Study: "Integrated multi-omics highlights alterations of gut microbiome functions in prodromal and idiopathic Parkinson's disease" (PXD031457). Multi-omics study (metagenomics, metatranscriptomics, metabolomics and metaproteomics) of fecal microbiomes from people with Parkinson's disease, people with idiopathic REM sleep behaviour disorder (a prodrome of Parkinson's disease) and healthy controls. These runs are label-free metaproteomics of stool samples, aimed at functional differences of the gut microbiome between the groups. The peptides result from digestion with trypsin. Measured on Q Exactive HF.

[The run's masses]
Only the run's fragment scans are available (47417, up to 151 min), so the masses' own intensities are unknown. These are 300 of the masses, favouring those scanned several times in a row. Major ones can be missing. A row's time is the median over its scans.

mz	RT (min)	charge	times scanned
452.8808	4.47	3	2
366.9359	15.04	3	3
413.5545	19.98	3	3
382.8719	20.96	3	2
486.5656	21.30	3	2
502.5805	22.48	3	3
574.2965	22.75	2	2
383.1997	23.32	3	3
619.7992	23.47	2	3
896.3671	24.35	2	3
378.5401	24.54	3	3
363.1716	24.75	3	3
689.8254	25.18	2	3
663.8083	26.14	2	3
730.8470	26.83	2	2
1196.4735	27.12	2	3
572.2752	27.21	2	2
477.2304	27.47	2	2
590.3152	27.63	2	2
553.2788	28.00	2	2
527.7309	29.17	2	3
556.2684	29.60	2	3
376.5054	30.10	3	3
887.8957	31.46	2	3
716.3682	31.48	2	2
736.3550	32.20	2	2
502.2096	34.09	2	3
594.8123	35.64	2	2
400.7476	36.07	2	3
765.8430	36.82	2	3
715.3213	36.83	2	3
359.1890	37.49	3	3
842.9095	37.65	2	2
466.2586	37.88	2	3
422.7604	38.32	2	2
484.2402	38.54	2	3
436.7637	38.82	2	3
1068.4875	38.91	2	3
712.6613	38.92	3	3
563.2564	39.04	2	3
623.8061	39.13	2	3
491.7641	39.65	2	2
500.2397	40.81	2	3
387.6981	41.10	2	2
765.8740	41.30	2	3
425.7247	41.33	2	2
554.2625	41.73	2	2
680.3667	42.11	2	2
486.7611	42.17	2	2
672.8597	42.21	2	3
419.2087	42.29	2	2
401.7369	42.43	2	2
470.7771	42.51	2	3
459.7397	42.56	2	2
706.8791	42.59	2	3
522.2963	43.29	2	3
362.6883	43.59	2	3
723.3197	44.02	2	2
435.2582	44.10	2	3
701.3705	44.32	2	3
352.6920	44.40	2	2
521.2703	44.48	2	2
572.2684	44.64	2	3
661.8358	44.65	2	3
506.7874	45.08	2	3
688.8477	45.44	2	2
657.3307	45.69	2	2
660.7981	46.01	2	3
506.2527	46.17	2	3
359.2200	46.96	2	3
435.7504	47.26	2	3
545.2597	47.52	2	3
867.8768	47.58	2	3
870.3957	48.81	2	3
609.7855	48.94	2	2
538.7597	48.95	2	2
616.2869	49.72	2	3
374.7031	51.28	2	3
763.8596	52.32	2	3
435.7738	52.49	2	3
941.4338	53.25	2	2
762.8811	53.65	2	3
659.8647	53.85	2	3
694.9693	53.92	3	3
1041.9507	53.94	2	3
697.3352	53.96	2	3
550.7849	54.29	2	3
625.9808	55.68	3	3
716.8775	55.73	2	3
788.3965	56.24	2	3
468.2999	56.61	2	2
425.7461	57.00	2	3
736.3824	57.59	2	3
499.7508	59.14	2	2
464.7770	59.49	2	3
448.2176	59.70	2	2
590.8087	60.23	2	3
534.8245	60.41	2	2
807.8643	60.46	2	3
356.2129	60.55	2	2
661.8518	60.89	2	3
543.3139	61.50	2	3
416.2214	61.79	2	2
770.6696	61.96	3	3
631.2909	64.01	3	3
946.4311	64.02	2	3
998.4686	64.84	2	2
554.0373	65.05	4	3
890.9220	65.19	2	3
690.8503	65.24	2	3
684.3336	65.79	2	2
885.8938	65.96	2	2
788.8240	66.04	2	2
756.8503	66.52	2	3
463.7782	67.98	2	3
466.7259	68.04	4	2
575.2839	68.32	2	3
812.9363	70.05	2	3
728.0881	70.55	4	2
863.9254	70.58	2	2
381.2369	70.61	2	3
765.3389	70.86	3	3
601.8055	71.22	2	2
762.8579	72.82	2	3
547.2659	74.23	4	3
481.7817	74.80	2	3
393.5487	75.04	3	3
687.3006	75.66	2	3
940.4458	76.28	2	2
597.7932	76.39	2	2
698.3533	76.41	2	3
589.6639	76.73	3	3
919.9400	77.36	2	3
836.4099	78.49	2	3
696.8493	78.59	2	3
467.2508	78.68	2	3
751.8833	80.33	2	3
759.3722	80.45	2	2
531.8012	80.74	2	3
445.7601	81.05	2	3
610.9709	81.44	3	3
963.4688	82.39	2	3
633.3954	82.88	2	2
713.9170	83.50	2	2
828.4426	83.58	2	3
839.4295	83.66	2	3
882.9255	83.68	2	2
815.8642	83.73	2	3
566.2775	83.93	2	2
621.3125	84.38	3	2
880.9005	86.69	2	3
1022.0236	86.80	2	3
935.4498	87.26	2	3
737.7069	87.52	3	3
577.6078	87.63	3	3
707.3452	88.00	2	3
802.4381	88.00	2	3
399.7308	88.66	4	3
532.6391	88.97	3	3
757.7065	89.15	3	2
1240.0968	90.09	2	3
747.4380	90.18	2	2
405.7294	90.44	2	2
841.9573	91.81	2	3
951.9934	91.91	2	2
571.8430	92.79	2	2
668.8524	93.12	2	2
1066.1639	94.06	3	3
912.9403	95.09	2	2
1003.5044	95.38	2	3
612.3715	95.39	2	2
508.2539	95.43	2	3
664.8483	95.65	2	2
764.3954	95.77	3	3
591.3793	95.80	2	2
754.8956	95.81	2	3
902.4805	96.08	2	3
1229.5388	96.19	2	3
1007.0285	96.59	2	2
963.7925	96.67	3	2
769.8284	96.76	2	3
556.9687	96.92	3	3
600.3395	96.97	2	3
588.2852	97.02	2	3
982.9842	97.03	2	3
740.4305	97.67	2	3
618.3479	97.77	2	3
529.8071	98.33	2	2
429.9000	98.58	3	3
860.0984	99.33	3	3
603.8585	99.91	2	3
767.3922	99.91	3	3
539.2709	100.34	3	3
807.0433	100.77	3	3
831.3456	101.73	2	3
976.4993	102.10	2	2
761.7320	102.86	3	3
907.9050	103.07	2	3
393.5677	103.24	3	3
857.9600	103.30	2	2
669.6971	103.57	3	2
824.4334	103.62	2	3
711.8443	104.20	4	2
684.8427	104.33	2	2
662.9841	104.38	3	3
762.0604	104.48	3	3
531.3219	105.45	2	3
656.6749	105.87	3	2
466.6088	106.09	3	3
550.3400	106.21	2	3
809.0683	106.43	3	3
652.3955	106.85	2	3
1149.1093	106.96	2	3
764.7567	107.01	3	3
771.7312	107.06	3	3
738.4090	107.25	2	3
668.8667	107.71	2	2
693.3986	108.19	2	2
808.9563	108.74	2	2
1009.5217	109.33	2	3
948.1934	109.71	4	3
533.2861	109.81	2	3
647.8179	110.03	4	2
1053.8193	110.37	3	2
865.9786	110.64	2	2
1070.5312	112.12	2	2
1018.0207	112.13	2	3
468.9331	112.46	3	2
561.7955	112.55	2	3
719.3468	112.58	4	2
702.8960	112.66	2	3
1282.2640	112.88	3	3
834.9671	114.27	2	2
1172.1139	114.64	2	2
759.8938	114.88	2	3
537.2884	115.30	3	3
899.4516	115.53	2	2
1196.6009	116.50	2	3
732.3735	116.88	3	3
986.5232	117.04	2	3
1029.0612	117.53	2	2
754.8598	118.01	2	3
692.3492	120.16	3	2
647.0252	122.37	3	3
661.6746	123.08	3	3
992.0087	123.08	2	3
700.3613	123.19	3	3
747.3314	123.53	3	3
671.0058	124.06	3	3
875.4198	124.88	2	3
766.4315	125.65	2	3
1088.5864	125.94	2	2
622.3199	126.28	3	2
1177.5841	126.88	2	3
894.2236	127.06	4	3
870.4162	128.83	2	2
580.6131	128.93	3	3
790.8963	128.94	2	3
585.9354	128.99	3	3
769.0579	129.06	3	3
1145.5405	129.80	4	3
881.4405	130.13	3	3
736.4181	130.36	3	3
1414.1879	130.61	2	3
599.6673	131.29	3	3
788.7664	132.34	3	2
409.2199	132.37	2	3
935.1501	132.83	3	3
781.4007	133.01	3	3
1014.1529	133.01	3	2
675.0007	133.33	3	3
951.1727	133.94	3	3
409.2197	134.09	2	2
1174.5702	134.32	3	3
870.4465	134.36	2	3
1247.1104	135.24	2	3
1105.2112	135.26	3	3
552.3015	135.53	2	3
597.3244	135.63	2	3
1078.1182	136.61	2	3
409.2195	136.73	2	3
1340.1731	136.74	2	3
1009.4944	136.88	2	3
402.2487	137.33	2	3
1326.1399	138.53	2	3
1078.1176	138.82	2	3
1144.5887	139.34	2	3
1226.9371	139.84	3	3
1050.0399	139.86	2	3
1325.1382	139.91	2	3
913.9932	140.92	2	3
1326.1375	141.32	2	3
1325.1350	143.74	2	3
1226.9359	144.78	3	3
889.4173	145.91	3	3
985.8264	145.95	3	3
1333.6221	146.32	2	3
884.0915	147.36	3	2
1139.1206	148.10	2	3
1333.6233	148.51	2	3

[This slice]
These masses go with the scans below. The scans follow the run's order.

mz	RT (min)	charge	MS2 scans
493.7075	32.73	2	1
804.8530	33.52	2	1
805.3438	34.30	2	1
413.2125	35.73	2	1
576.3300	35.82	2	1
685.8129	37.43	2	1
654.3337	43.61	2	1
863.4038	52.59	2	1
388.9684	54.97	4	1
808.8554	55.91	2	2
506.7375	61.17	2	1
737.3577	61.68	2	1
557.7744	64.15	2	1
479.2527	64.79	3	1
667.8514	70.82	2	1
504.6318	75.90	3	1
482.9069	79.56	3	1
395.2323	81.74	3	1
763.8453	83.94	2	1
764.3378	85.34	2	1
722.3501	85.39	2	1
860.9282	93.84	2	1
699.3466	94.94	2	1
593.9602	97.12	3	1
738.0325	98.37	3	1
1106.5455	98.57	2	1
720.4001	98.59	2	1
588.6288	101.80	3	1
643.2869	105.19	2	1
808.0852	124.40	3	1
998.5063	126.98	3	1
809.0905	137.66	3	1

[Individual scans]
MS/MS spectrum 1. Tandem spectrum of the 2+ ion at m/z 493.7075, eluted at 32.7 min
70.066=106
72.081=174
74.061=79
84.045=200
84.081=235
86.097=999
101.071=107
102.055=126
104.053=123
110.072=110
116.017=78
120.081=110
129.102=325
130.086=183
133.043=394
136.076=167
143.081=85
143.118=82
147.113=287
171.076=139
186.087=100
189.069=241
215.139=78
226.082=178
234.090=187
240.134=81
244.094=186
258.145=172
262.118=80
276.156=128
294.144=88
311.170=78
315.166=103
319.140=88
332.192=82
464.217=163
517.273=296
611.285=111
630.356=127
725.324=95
What each peak is:
* 74.061 = imm T
* 84.045 = imm E-H2O
* 84.081 = imm K-NH3
* 102.055 = imm E
* 104.053 = imm M
* 120.081 = imm F
* 129.102 = y1-H2O
* 130.086 = y1-NH3
* 133.043 = a1
* 147.113 = y1
* 234.090 = a2
* 258.145 = y2-H2O
* 276.156 = y2
* 319.140 = int. NFG
* 464.217 = y4
* 611.285 = y5
* 725.324 = y6
Candidates, best first:
1. C(+57.02)TNFGMEK [99%]

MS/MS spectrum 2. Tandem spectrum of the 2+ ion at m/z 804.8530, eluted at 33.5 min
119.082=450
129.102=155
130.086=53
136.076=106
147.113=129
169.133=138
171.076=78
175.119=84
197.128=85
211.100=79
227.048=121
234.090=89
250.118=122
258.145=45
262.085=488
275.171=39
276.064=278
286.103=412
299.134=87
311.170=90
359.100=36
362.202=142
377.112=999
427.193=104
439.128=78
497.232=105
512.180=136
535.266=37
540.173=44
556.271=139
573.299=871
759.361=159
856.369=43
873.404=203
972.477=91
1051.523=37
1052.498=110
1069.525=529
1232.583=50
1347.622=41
What each peak is:
* 129.102 = y1-H2O
* 130.086 = y1-NH3
* 136.076 = imm Y
* 147.113 = y1
* 169.133 = int. PV-CO
* 197.128 = int. PV
* 234.090 = a2
* 258.145 = y2-NH3
* 262.085 = b2
* 275.171 = y2
* 276.064 = int. C(+57.02)D
* 299.134 = int. PNS
* 311.170 = int. PVN
* 359.100 = b3-H2O
* 362.202 = y3
* 377.112 = b3
* 427.193 = int. PNSQ
* 439.128 = int. C(+57.02)DY
* 497.232 = int. PVNGE
* 512.180 = a4
* 535.266 = y10++
* 540.173 = b4
* 556.271 = y5-NH3
* 573.299 = y5
* 759.361 = y7
* 873.404 = y8
* 972.477 = y9
* 1051.523 = y10-H2O
* 1052.498 = y10-NH3
* 1069.525 = y10
* 1232.583 = y11
* 1347.622 = y12
Candidates, best first:
1. TC(+57.02)DYPVNGEPNSQK [99%]

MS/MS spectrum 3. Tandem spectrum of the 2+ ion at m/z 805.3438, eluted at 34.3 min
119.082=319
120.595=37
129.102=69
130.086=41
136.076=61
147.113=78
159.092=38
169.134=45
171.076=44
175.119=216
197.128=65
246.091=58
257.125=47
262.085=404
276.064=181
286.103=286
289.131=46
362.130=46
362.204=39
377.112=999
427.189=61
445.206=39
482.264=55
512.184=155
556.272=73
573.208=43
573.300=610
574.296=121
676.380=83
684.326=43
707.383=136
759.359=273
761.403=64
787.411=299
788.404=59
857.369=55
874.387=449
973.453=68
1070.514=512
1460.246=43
Against scan 2, this peptide measures about 0.98 Da heavier. Shared peaks include scan 2's b2, b3, y1, y3, y5 and y7. Shifted by that mass: that scan's y8 to 874.387, y9 to 973.453, y10 to 1070.514.
What each peak is:
* 129.102 = y1-H2O
* 130.086 = y1-NH3
* 136.076 = imm Y
* 147.113 = y1
* 169.134 = int. PV-CO
* 197.128 = int. PV
* 262.085 = b2
* 276.064 = int. C(+57.02)D
* 362.204 = y3
* 377.112 = b3
* 427.189 = int. PNSQ
* 556.272 = y5-NH3
* 573.300 = y5
* 684.326 = y6-H2O
* 759.359 = y7
* 857.369 = y8-NH3
* 874.387 = y8
* 973.453 = y9
* 1070.514 = y10
Candidates, best first:
1. TC(+57.02)DYPVN(+0.98)GEPNSQK [99%]

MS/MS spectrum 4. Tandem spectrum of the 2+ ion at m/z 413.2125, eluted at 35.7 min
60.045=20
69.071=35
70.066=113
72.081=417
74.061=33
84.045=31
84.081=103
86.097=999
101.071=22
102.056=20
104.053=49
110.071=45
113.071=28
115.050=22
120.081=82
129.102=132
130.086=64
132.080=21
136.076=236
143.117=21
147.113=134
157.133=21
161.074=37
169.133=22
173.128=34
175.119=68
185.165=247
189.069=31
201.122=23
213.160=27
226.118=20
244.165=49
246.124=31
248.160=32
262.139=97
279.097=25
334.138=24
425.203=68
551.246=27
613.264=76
What each peak is:
* 72.081 = imm V
* 84.081 = imm K-NH3
* 86.097 = imm L/I
* 104.053 = imm M
* 129.102 = y1-H2O
* 130.086 = y1-NH3
* 136.076 = imm Y
* 147.113 = y1
* 161.074 = int. GM-CO
* 185.165 = a2
* 189.069 = int. GM
* 213.160 = b2
* 262.139 = y2
* 279.097 = int. YD
* 425.203 = y3
* 613.264 = y5
Candidates, best first:
1. VIGMYDK [95%]

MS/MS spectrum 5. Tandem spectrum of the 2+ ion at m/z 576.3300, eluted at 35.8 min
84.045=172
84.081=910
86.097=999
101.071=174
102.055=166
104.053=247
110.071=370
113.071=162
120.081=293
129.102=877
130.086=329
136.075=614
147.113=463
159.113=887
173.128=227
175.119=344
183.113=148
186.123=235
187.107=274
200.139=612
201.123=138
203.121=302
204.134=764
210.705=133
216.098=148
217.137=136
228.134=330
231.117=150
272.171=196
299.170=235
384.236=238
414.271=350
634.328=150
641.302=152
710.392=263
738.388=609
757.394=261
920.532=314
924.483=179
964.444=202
What each peak is:
* 84.045 = imm E-H2O
* 84.081 = imm K-NH3
* 86.097 = imm L/I
* 101.071 = imm Q
* 102.055 = imm E
* 129.102 = y1-H2O
* 130.086 = y1-NH3
* 147.113 = y1
* 186.123 = y2-H2O
* 187.107 = y2-NH3
* 204.134 = y2
* 384.236 = b3
* 414.271 = y4
* 710.392 = a6
* 738.388 = b6
Candidates, best first:
1. RLNPQEPLGK [80%]
2. another sequence or form [20%]

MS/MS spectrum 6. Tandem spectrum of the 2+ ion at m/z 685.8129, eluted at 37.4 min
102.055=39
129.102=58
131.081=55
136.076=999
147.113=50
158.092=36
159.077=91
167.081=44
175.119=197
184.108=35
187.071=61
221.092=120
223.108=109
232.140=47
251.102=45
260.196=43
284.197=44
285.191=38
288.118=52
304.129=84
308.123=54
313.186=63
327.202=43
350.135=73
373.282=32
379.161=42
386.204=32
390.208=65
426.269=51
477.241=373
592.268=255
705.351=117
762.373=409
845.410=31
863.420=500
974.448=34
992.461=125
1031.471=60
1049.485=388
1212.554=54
What each peak is:
* 102.055 = imm E
* 131.081 = a2
* 136.076 = imm Y
* 158.092 = y1-NH3
* 159.077 = b2
* 175.119 = y1
* 187.071 = int. GE
* 221.092 = int. YG
* 223.108 = int. SY-CO
* 232.140 = y2
* 251.102 = int. SY
* 288.118 = int. GET
* 304.129 = b3-H2O
* 308.123 = int. SYG
* 350.135 = int. YGE
* 379.161 = b4
* 390.208 = y4
* 477.241 = y5
* 592.268 = y6
* 705.351 = y7
* 762.373 = y8
* 845.410 = y9-H2O
* 863.420 = y9
* 974.448 = y10-H2O
* 992.461 = y10
* 1031.471 = y11-H2O
* 1049.485 = y11
* 1212.554 = y12
Candidates, best first:
1. ASYGETGLDSSAGR [99%]

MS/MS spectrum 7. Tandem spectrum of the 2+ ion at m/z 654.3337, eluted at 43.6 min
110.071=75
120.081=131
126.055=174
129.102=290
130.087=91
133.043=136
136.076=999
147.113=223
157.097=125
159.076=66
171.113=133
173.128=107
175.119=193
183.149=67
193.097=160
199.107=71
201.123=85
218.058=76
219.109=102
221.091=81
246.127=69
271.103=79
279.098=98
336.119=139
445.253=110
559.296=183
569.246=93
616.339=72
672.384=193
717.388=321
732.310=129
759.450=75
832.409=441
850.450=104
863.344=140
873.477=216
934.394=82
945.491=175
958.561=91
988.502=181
What each peak is:
* 129.102 = a2
* 130.087 = y1-NH3
* 136.076 = imm Y
* 147.113 = y1
* 157.097 = b2
* 336.119 = int. GYD
* 616.339 = y6
* 717.388 = y7
* 873.477 = y9
* 988.502 = y10
Candidates, best first:
1. VGYDGVTNNAAVK [99%]

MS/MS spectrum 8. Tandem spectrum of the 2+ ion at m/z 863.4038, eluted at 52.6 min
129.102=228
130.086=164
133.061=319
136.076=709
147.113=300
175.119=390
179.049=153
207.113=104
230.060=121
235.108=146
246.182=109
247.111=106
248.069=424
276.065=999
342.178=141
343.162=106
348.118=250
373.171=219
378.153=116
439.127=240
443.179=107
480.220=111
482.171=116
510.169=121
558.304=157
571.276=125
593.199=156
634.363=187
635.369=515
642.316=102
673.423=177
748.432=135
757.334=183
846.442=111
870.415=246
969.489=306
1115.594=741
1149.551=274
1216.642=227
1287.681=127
What each peak is:
* 129.102 = y1-H2O
* 130.086 = y1-NH3
* 136.076 = imm Y
* 147.113 = y1
* 207.113 = int. YA-CO
* 235.108 = int. YA
* 246.182 = y2
* 248.069 = a2
* 276.065 = b2
* 373.171 = int. EDK
* 439.127 = b3
* 443.179 = int. PTED
* 482.171 = a4
* 510.169 = b4
* 558.304 = y10++
* 571.276 = int. PTEDK
* 593.199 = b5-H2O
* 673.423 = y6
* 1115.594 = y10
* 1216.642 = y11
* 1287.681 = y12
Candidates, best first:
1. N(+0.98)C(+57.02)YATPTEDKADLVK [99%]

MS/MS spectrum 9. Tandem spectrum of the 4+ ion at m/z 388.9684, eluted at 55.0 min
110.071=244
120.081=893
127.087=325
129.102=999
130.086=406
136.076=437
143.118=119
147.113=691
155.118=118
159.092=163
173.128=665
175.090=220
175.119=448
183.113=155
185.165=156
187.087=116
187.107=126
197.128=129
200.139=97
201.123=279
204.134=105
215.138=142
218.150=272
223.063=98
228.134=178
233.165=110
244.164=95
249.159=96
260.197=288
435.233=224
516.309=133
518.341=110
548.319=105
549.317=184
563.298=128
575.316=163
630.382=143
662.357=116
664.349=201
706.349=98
What each peak is:
* 110.071 = imm H
* 129.102 = y1-H2O
* 130.086 = y1-NH3
* 147.113 = y1
* 173.128 = a2
* 183.113 = b2-H2O
* 200.139 = y2-H2O
* 201.123 = b2
* 218.150 = y2
* 435.233 = int. PSHL
* 630.382 = y6
Candidates, best first:
1. TVC(+57.02)KPSHLGLELAK [85%]
2. another sequence or form [15%]

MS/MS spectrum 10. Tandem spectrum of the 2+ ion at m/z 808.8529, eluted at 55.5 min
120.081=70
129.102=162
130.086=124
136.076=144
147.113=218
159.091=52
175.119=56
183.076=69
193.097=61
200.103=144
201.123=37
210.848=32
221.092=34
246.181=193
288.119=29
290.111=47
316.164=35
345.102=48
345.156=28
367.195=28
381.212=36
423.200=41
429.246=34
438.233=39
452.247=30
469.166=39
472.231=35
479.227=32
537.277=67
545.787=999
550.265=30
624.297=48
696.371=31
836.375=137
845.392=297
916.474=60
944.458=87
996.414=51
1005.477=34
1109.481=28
What each peak is:
* 129.102 = y1-H2O
* 130.086 = y1-NH3
* 136.076 = imm Y
* 147.113 = y1
* 193.097 = a2
* 221.092 = b2
* 288.119 = int. SAE
* 290.111 = b3-H2O
* 367.195 = y3
* 438.233 = y4
* 624.297 = y6
* 836.375 = y8
* 996.414 = y9
* 1109.481 = y10
Candidates, best first:
1. GYSAELC(+57.02)PDGEAGYK [90%]

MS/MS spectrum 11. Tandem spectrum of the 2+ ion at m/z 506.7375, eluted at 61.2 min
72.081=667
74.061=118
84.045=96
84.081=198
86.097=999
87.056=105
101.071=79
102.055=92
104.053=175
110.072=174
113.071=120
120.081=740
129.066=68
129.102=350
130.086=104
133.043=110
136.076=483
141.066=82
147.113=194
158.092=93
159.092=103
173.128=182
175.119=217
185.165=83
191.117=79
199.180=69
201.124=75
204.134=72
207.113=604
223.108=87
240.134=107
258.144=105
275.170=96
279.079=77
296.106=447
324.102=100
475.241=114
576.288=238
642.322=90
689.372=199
What each peak is:
* 74.061 = imm T
* 86.097 = imm L/I
* 133.043 = a1
* 136.076 = imm Y
* 158.092 = y1-NH3
* 159.092 = imm W
* 175.119 = y1
* 296.106 = a2
* 324.102 = b2
* 475.241 = y4
* 576.288 = y5
* 689.372 = y6
Candidates, best first:
1. C(+57.02)YITGWGR [75%]
2. another sequence or form [25%]

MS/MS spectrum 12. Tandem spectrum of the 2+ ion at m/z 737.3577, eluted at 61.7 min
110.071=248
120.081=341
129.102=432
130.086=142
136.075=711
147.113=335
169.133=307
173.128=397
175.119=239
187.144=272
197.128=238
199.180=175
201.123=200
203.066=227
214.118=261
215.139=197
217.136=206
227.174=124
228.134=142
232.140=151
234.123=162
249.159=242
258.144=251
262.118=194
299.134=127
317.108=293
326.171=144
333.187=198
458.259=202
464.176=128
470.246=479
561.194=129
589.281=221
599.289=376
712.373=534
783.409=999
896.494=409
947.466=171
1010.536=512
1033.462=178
What each peak is:
* 110.071 = imm H
* 120.081 = imm F
* 175.119 = y1
* 203.066 = b2
* 228.134 = int. NL
* 232.140 = y2
* 234.123 = int. NF-CO
* 262.118 = int. NF
* 317.108 = b3
* 333.187 = y3
* 464.176 = b4
* 470.246 = y4
* 561.194 = b5-NH3
* 599.289 = y5
* 712.373 = y6
* 783.409 = y7
* 896.494 = y8
* 1010.536 = y9
Candidates, best first:
1. SDNFNLALEHTGR [99%]

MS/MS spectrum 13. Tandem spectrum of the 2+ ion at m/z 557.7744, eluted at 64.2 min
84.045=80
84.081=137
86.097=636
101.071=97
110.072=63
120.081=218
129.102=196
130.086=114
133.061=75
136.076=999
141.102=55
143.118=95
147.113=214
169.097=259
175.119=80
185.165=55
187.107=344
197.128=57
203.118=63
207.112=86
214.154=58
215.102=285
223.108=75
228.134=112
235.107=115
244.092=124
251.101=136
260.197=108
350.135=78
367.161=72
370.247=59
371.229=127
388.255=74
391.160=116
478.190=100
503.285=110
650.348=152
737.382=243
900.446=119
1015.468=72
What each peak is:
* 84.045 = imm Q-NH3
* 84.081 = imm K-NH3
* 86.097 = imm L/I
* 101.071 = imm Q
* 120.081 = imm F
* 129.102 = y1-H2O
* 130.086 = y1-NH3
* 136.076 = imm Y
* 147.113 = y1
* 187.107 = a2
* 207.112 = int. SF-CO
* 215.102 = b2
* 223.108 = int. YS-CO
* 235.107 = int. SF
* 244.092 = int. DQ
* 251.101 = int. YS
* 260.197 = y2
* 350.135 = int. SFD
* 370.247 = y3-H2O
* 371.229 = y3-NH3
* 388.255 = y3
* 391.160 = int. FDQ
* 478.190 = int. SFDQ
* 503.285 = y4
* 650.348 = y5
* 737.382 = y6
* 900.446 = y7
* 1015.468 = y8
Candidates, best first:
1. VDYSFDQIK [99%]

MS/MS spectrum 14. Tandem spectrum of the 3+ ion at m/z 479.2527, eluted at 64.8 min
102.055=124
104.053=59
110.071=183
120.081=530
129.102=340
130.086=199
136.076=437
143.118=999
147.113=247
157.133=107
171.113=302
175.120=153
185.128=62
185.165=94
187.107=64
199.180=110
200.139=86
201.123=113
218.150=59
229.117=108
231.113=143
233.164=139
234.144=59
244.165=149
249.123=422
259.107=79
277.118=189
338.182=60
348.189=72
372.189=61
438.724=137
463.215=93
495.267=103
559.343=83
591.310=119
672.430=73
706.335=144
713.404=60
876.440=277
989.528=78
What each peak is:
* 102.055 = imm E
* 120.081 = imm F
* 129.102 = y1-H2O
* 130.086 = y1-NH3
* 143.118 = a2
* 147.113 = y1
* 171.113 = b2
* 201.123 = int. VE-CO
* 229.117 = int. VE
* 234.144 = y2
* 249.123 = int. EF-CO
* 259.107 = int. EF-H2O
* 277.118 = int. EF
* 348.189 = y3
* 438.724 = y8++
* 463.215 = y4
* 495.267 = y9++
* 591.310 = y5
* 706.335 = y6
* 876.440 = y8
* 989.528 = y9
Candidates, best first:
1. AVEFLGLDKDNSK [99%]

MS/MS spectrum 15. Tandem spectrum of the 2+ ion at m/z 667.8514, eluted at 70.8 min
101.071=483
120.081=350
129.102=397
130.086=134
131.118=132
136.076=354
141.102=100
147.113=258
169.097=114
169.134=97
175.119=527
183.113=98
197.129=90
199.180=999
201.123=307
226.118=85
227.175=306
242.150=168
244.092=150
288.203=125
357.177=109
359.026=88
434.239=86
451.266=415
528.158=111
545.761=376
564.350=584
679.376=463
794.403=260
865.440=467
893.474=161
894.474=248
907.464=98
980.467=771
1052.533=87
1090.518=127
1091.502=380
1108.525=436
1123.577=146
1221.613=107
What each peak is:
* 101.071 = imm Q
* 136.076 = imm Y
* 175.119 = y1
* 199.180 = a2
* 227.175 = b2
* 242.150 = int. LQ
* 244.092 = int. QD
* 288.203 = y2
* 357.177 = int. LQD
* 434.239 = y3-NH3
* 451.266 = y3
* 545.761 = y9-H2O++
* 564.350 = y4
* 679.376 = y5
* 794.403 = y6
* 865.440 = y7
* 980.467 = y8
* 1090.518 = y9-H2O
* 1091.502 = y9-NH3
* 1108.525 = y9
* 1221.613 = y10
Candidates, best first:
1. ILQDADDIYIR [99%]

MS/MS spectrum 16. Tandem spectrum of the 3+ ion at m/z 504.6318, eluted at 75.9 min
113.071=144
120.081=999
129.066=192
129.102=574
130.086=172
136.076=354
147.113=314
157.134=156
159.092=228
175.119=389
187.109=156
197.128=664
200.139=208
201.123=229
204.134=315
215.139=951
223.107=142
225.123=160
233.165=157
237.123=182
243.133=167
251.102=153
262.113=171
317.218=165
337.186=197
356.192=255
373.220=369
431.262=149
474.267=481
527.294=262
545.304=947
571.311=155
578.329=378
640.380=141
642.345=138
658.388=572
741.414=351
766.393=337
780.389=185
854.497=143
What each peak is:
* 175.119 = y1
* 356.192 = y3-NH3
* 373.220 = y3
* 474.267 = y4
* 527.294 = y5-H2O
* 545.304 = y5
* 571.311 = b5
* 640.380 = y6-H2O
* 658.388 = y6
* 741.414 = b7
* 854.497 = b8
Candidates, best first:
1. LKDVDVAILATPTR [98%]

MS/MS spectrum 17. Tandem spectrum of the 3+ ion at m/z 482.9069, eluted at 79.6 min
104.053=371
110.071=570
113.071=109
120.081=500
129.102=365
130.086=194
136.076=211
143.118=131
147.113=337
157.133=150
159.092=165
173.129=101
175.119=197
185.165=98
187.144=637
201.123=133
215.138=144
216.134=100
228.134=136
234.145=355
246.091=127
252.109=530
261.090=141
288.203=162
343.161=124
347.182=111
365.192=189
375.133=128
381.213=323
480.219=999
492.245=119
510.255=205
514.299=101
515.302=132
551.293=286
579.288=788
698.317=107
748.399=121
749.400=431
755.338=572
What each peak is:
* 104.053 = imm M
* 110.071 = imm H
* 120.081 = imm F
* 129.102 = y1-H2O
* 130.086 = y1-NH3
* 147.113 = y1
* 216.134 = y2-H2O
* 228.134 = int. NI
* 234.145 = y2
* 246.091 = int. GGM
* 252.109 = b2
* 261.090 = int. ME
* 343.161 = int. NID
* 347.182 = b3-H2O
* 365.192 = b3
* 375.133 = int. GGME
* 381.213 = y3
* 480.219 = b4
* 492.245 = y4-H2O
* 510.255 = y4
* 551.293 = a5
* 579.288 = b5
* 698.317 = y6
* 749.400 = b7
* 755.338 = y7
Candidates, best first:
1. HNIDVLGGMEFSK [99%]

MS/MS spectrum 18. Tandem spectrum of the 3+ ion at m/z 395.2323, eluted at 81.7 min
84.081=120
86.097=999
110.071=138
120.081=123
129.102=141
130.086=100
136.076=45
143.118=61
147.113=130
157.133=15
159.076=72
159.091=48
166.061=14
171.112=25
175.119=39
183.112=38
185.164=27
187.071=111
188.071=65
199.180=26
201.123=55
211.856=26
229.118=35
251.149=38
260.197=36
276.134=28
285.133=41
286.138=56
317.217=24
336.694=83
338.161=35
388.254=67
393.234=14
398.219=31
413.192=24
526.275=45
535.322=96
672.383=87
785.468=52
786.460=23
What each peak is:
* 84.081 = imm K-NH3
* 86.097 = imm L/I
* 110.071 = imm H
* 120.081 = imm F
* 129.102 = y1-H2O
* 130.086 = y1-NH3
* 143.118 = int. AV-CO
* 147.113 = y1
* 159.076 = int. DA-CO
* 171.112 = int. AV
* 187.071 = int. DA
* 201.123 = a2
* 229.118 = b2
* 251.149 = int. IH
* 260.197 = y2
* 276.134 = int. FAG
* 285.133 = int. HF
* 286.138 = int. DAV
* 317.217 = y3
* 336.694 = y6++
* 388.254 = y4
* 393.234 = y7++
* 398.219 = int. IHF
* 413.192 = int. HFAG
* 535.322 = y5
* 672.383 = y6
* 785.468 = y7
Candidates, best first:
1. IDAVIHFAGLK [99%]

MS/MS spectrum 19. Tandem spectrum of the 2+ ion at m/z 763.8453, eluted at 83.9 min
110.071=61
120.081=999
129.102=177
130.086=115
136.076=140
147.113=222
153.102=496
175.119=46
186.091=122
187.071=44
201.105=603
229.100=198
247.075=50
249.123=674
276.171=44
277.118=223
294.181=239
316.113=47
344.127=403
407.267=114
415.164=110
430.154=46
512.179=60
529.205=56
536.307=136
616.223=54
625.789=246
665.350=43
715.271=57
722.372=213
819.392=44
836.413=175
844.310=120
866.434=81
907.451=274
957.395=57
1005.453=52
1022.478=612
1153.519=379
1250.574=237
What each peak is:
* 120.081 = imm F
* 129.102 = y1-H2O
* 130.086 = y1-NH3
* 147.113 = y1
* 187.071 = int. DA
* 201.105 = int. PM-CO
* 229.100 = int. PM
* 247.075 = int. MD
* 249.123 = a2
* 276.171 = y2-H2O
* 277.118 = b2
* 294.181 = y2
* 316.113 = int. GEE
* 344.127 = int. PMD
* 407.267 = y3
* 415.164 = int. PMDA
* 430.154 = int. NGEE
* 529.205 = int. PMDAN
* 536.307 = y4
* 625.789 = y11++
* 665.350 = y5
* 722.372 = y6
* 819.392 = y7-NH3
* 836.413 = y7
* 907.451 = y8
* 1005.453 = y9-NH3
* 1022.478 = y9
* 1153.519 = y10
* 1250.574 = y11
Candidates, best first:
1. FEPMDANGEELFK [99%]

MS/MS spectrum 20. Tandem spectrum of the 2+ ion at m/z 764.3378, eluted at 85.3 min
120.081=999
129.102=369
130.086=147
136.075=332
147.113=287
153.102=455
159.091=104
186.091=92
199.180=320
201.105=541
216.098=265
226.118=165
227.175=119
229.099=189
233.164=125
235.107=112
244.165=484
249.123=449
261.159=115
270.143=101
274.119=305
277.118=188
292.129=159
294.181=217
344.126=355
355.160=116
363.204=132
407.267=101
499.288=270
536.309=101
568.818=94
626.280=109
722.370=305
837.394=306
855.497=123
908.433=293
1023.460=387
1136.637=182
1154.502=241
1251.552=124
Relative to scan 19, the neutral mass is about 0.99 Da heavier. The peaks in common include that scan's b2, y1, y2, y3, y4 and y6. Moved by the same mass: that scan's y7 to 837.394, y8 to 908.433, y9 to 1023.460, y10 to 1154.502, y11 to 1251.552.
What each peak is:
* 120.081 = imm F
* 129.102 = y1-H2O
* 130.086 = y1-NH3
* 147.113 = y1
* 201.105 = int. PM-CO
* 229.099 = int. PM
* 233.164 = int. LF-CO
* 249.123 = a2
* 261.159 = int. LF
* 277.118 = b2
* 294.181 = y2
* 344.126 = int. PMD
* 407.267 = y3
* 536.309 = y4
* 626.280 = y11++
* 722.370 = y6
* 837.394 = y7
* 908.433 = y8
* 1023.460 = y9
* 1154.502 = y10
* 1251.552 = y11
Candidates, best first:
1. FEPMDAN(+0.98)GEELFK [99%]

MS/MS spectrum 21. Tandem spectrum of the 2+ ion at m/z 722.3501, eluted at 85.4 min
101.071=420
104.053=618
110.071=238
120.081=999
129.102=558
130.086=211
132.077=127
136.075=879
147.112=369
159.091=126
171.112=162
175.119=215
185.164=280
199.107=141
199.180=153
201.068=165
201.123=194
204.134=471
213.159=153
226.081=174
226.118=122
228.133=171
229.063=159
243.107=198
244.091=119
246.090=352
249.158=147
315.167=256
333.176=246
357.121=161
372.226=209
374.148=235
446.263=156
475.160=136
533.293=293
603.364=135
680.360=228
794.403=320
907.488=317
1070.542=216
What each peak is:
* 101.071 = imm Q
* 104.053 = imm M
* 120.081 = imm F
* 129.102 = y1-H2O
* 130.086 = y1-NH3
* 136.075 = imm Y
* 147.112 = y1
* 201.123 = int. SL
* 204.134 = y2
* 228.133 = int. LN
* 229.063 = b2-NH3
* 243.107 = int. NQ
* 246.090 = b2
* 315.167 = y3-H2O
* 333.176 = y3
* 357.121 = b3-NH3
* 374.148 = b3
* 446.263 = y4
* 533.293 = y5
* 680.360 = y6
* 794.403 = y7
* 907.488 = y8
* 1070.542 = y9
Candidates, best first:
1. MNQYLNFSLEGK [99%]

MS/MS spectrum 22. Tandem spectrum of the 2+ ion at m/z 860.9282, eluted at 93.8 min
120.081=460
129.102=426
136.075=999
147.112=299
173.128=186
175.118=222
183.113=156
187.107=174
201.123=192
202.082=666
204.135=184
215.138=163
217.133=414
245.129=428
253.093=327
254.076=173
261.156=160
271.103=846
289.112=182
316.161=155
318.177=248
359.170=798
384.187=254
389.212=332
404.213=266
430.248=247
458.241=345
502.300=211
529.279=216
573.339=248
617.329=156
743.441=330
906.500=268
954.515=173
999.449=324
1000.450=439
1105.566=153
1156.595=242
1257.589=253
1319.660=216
What each peak is:
* 129.102 = y1-H2O
* 136.075 = imm Y
* 147.112 = y1
* 173.128 = int. SI-CO
* 183.113 = int. SI-H2O
* 201.123 = int. SI
* 202.082 = b2
* 261.156 = y2
* 271.103 = b3-H2O
* 289.112 = b3
* 318.177 = y3
* 384.187 = b4-H2O
* 389.212 = y4
* 502.300 = y5
* 573.339 = y6
* 743.441 = y8
* 906.500 = y9
* 1156.595 = y11
* 1319.660 = y12
Candidates, best first:
1. NSSIYSYYGLALAGNK [99%]

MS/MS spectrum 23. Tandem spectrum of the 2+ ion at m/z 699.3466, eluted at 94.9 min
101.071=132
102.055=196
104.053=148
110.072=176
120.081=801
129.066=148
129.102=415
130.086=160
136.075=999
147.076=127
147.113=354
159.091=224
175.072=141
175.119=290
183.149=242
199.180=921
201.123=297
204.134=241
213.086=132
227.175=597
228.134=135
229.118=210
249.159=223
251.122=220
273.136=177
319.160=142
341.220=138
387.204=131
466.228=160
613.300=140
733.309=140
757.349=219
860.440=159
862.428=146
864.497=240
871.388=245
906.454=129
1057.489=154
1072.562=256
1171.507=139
What each peak is:
* 120.081 = imm F
* 129.102 = y1-H2O
* 130.086 = y1-NH3
* 147.113 = y1
* 159.091 = imm W
* 199.180 = a2
* 204.134 = y2
* 227.175 = b2
* 228.134 = int. IN
* 319.160 = y3
* 341.220 = b3
* 466.228 = y4
* 613.300 = y5
* 757.349 = y7
* 871.388 = y8
* 1171.507 = y10
Candidates, best first:
1. IINWNGSFFDGK [99%]

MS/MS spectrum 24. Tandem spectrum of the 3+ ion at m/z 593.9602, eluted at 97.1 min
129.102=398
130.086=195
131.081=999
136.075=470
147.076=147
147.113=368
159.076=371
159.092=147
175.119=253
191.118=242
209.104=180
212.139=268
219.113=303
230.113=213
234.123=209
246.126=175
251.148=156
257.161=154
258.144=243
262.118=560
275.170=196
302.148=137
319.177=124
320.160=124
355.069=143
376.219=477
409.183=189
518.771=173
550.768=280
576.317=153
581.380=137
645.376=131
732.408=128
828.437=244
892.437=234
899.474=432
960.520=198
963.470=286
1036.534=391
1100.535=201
What each peak is:
* 131.081 = a2
* 159.076 = b2
* 175.119 = y1
* 409.183 = int. FNF
* 518.771 = y9-CH4SO++
* 550.768 = y9++
* 581.380 = y5-CH4SO
* 645.376 = y5
* 732.408 = y6
* 828.437 = y7-CH4SO
* 892.437 = y7
* 899.474 = y8-CH4SO
* 963.470 = y8
* 1036.534 = y9-CH4SO
* 1100.535 = y9
Candidates, best first:
1. SAFNFIHAC(+57.02)SPIM(+15.99)LR [99%]

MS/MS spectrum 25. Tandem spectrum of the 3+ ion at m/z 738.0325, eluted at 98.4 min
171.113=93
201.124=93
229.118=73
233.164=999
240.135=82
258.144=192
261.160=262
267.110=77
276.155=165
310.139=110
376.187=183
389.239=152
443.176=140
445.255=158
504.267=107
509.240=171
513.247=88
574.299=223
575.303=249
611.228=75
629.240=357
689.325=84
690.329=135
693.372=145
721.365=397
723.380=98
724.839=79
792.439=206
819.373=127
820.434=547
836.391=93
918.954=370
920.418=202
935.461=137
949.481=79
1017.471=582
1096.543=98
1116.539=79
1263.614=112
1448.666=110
What each peak is:
* 201.124 = int. LD-CO
* 229.118 = int. LD
* 233.164 = a2
* 258.144 = y2-H2O
* 261.160 = b2
* 267.110 = int. HE
* 276.155 = y2
* 310.139 = int. DPP
* 376.187 = b3
* 389.239 = y3
* 443.176 = int. PTED
* 445.255 = int. PPLH
* 504.267 = y4
* 509.240 = y9++
* 513.247 = int. HEFV
* 574.299 = int. PPLHE
* 575.303 = y5
* 629.240 = int. PTEDAD
* 690.329 = y6
* 721.365 = int. PPLHEF
* 723.380 = int. PLHEFV
* 792.439 = a7
* 819.373 = y7
* 820.434 = b7
* 918.954 = y16++
* 920.418 = y8
* 949.481 = b8
* 1017.471 = y9
* 1096.543 = b9
* 1116.539 = y10
* 1263.614 = y11
Candidates, best first:
1. FLDPPLHEFVPTEDADIEK [99%]

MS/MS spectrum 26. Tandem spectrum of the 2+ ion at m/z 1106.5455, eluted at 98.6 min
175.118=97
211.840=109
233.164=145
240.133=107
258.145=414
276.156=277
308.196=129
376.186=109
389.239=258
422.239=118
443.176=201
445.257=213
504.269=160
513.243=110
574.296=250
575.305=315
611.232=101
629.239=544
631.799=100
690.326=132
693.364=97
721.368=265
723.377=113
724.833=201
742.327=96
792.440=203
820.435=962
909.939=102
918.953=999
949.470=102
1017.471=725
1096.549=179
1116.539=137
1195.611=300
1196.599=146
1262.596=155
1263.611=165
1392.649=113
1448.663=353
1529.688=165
Same neutral mass as scan 25, in a different charge state and at about the same time. Recurring here: that scan's y3, y4, y5, y6, y9, y10, y11 and y16++.
What each peak is:
* 233.164 = a2
* 258.145 = y2-H2O
* 276.156 = y2
* 308.196 = int. PPL
* 376.186 = b3
* 389.239 = y3
* 443.176 = int. PTED
* 445.257 = int. PPLH
* 504.269 = y4
* 513.243 = int. HEFV
* 574.296 = int. PPLHE
* 575.305 = y5
* 629.239 = int. PTEDAD
* 690.326 = y6
* 721.368 = int. PPLHEF
* 723.377 = int. PLHEFV
* 792.440 = a7
* 820.435 = b7
* 909.939 = y16-H2O++
* 918.953 = y16++
* 949.470 = b8
* 1017.471 = y9
* 1096.549 = b9
* 1116.539 = y10
* 1195.611 = b10
* 1263.611 = y11
* 1392.649 = y12
* 1529.688 = y13
Candidates, best first:
1. FLDPPLHEFVPTEDADIEK [99%]

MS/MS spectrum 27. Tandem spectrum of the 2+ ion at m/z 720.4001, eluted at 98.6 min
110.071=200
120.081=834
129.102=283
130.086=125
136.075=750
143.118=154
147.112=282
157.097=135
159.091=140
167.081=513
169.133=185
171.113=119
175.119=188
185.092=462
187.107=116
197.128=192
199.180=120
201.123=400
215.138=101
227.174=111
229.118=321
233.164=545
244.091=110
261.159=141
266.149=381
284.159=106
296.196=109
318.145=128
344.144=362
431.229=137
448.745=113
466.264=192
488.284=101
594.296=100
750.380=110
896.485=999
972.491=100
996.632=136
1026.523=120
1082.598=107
What each peak is:
* 120.081 = imm F
* 129.102 = y1-H2O
* 130.086 = y1-NH3
* 136.075 = imm Y
* 147.112 = y1
* 157.097 = int. GV
* 167.081 = int. PS-H2O
* 169.133 = int. VP-CO
* 185.092 = int. PS
* 187.107 = int. SV
* 197.128 = int. VP
* 233.164 = a2
* 261.159 = b2
* 266.149 = int. PSV-H2O
* 284.159 = int. PSV
* 318.145 = int. PGY
* 431.229 = int. PGYL
* 448.745 = y8++
* 466.264 = y4
* 896.485 = y8
Candidates, best first:
1. FIPSVPGYLYGVK [90%]

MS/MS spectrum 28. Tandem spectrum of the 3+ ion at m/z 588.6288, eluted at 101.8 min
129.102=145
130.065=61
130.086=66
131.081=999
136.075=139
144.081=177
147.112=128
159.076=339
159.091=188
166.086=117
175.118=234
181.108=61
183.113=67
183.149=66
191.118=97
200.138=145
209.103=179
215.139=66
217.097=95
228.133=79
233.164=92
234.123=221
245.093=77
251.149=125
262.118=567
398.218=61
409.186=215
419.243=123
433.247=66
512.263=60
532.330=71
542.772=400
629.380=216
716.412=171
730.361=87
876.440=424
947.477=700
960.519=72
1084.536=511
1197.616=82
Relative to scan 24, this peptide measures about 15.99 Da lighter. Shared peaks include that scan's b2 and y1. Shifted by that mass: scan 24's y5 to 629.380, y6 to 716.412, y7 to 876.440, y8 to 947.477, y9 to 1084.536.
What each peak is:
* 131.081 = a2
* 159.076 = b2
* 175.118 = y1
* 181.108 = int. HA-CO
* 209.103 = int. HA
* 234.123 = int. FN-CO
* 251.149 = int. IH
* 262.118 = int. FN
* 398.218 = int. FIH
* 409.186 = int. FNF
* 419.243 = y3
* 512.263 = int. NFIH
* 532.330 = y4
* 542.772 = y9++
* 629.380 = y5
* 716.412 = y6
* 876.440 = y7
* 947.477 = y8
* 1084.536 = y9
* 1197.616 = y10
Candidates, best first:
1. SAFNFIHAC(+57.02)SPIMLR [99%]

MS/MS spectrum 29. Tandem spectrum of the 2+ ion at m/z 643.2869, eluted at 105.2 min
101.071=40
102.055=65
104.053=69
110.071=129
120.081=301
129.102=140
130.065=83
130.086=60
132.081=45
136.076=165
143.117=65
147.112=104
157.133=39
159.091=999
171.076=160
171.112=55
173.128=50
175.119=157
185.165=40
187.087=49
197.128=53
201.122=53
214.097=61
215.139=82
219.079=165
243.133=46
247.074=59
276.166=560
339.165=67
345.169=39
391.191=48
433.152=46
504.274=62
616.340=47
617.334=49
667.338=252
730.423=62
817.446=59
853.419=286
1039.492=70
What each peak is:
* 104.053 = imm M
* 136.076 = imm Y
* 159.091 = imm W
* 175.119 = y1
* 219.079 = a2
* 247.074 = b2
* 276.166 = y2
* 391.191 = y3
* 433.152 = b3
* 504.274 = y4
* 667.338 = y5
* 853.419 = y6
* 1039.492 = y7
Candidates, best first:
1. DMWWYLDTR [99%]

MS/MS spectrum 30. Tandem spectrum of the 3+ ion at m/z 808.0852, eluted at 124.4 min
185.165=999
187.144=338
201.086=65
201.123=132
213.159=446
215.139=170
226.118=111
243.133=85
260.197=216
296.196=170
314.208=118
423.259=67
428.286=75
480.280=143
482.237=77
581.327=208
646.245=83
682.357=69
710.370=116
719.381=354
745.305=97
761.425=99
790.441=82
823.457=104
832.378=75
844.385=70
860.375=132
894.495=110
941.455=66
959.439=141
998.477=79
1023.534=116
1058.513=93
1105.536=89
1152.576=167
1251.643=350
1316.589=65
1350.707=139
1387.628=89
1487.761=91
What each peak is:
* 185.165 = a2
* 187.144 = int. TL-CO
* 201.086 = int. EA
* 201.123 = int. VT
* 213.159 = b2
* 215.139 = int. TL
* 243.133 = int. LE
* 260.197 = y2
* 296.196 = b3-H2O
* 314.208 = b3
* 423.259 = y3
* 480.280 = y4
* 581.327 = y5
* 710.370 = y6
* 823.457 = y7
* 894.495 = y8
* 998.477 = y17++
* 1023.534 = y9
* 1105.536 = y19++
* 1152.576 = y10
* 1251.643 = y11
* 1350.707 = y12
* 1487.761 = y13
Candidates, best first:
1. LVTLTDYEHVVEEALETGYIK [99%]

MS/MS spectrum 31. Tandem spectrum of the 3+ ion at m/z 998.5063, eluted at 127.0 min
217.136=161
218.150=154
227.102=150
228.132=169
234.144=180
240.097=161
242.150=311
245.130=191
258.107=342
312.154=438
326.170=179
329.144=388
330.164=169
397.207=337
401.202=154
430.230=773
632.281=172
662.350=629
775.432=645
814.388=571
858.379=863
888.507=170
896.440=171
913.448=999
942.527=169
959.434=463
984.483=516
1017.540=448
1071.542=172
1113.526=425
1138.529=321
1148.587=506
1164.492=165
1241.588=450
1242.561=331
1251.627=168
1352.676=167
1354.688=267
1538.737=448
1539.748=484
What each peak is:
* 228.132 = int. NL
* 234.144 = y2
* 240.097 = int. EQ-H2O
* 242.150 = int. QL
* 258.107 = int. EQ
* 329.144 = int. AEQ
* 662.350 = y6
* 775.432 = y7
* 814.388 = b7
* 888.507 = y8
* 896.440 = b8-NH3
* 913.448 = b8
* 984.483 = b9
* 1017.540 = y9
* 1113.526 = b10
* 1148.587 = y10
* 1241.588 = b11
* 1352.676 = y12
* 1354.688 = b12
* 1538.737 = y14
* 1539.748 = y14 M+1
Candidates, best first:
1. AYHSQNLVAEQLVGEGFMEILNNSLSK via the M+2 peak [99%]

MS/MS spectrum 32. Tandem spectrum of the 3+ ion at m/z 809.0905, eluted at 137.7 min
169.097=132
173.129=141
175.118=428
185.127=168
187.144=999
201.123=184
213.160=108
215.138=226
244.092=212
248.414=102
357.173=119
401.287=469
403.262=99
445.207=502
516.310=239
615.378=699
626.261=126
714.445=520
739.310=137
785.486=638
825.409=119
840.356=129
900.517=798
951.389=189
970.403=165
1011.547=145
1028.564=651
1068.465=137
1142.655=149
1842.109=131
What each peak is:
* 169.097 = int. PA
* 175.118 = y1
* 187.144 = a2
* 213.160 = int. VL
* 215.138 = b2
* 244.092 = int. QD
* 357.173 = int. LQD
* 401.287 = y3
* 445.207 = int. PAFE
* 516.310 = y4
* 615.378 = y5
* 714.445 = y6
* 739.310 = int. PAFEMY
* 785.486 = y7
* 900.517 = y8
* 1011.547 = y9-NH3
* 1028.564 = y9
Candidates, best first:
1. TIPAFEMYTEVLQDAVVDLIR via the M+2 peak [90%]

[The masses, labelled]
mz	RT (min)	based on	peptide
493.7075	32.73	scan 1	C(+57.02)TNFGMEK
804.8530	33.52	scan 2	TC(+57.02)DYPVNGEPNSQK
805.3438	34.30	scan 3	TC(+57.02)DYPVN(+0.98)GEPNSQK
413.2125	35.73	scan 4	VIGMYDK
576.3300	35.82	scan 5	RLNPQEPLGK (uncertain)
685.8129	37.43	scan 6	ASYGETGLDSSAGR
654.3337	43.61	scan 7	VGYDGVTNNAAVK
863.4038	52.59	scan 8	N(+0.98)C(+57.02)YATPTEDKADLVK
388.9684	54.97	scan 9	TVC(+57.02)KPSHLGLELAK
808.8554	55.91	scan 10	GYSAELC(+57.02)PDGEAGYK
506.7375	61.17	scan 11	C(+57.02)YITGWGR (uncertain)
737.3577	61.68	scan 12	SDNFNLALEHTGR
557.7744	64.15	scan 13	VDYSFDQIK
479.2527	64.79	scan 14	AVEFLGLDKDNSK
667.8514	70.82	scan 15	ILQDADDIYIR
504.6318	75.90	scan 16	LKDVDVAILATPTR
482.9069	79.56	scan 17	HNIDVLGGMEFSK
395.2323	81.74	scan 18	IDAVIHFAGLK
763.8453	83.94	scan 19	FEPMDANGEELFK
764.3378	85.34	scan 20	FEPMDAN(+0.98)GEELFK
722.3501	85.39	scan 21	MNQYLNFSLEGK
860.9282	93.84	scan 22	NSSIYSYYGLALAGNK
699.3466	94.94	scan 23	IINWNGSFFDGK
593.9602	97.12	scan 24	SAFNFIHAC(+57.02)SPIM(+15.99)LR
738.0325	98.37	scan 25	FLDPPLHEFVPTEDADIEK
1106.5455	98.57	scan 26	FLDPPLHEFVPTEDADIEK
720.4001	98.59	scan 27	FIPSVPGYLYGVK
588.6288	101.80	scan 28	SAFNFIHAC(+57.02)SPIMLR
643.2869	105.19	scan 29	DMWWYLDTR
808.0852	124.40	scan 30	LVTLTDYEHVVEEALETGYIK
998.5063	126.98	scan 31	AYHSQNLVAEQLVGEGFMEILNNSLSK via the M+2 peak
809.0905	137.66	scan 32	TIPAFEMYTEVLQDAVVDLIR via the M+2 peak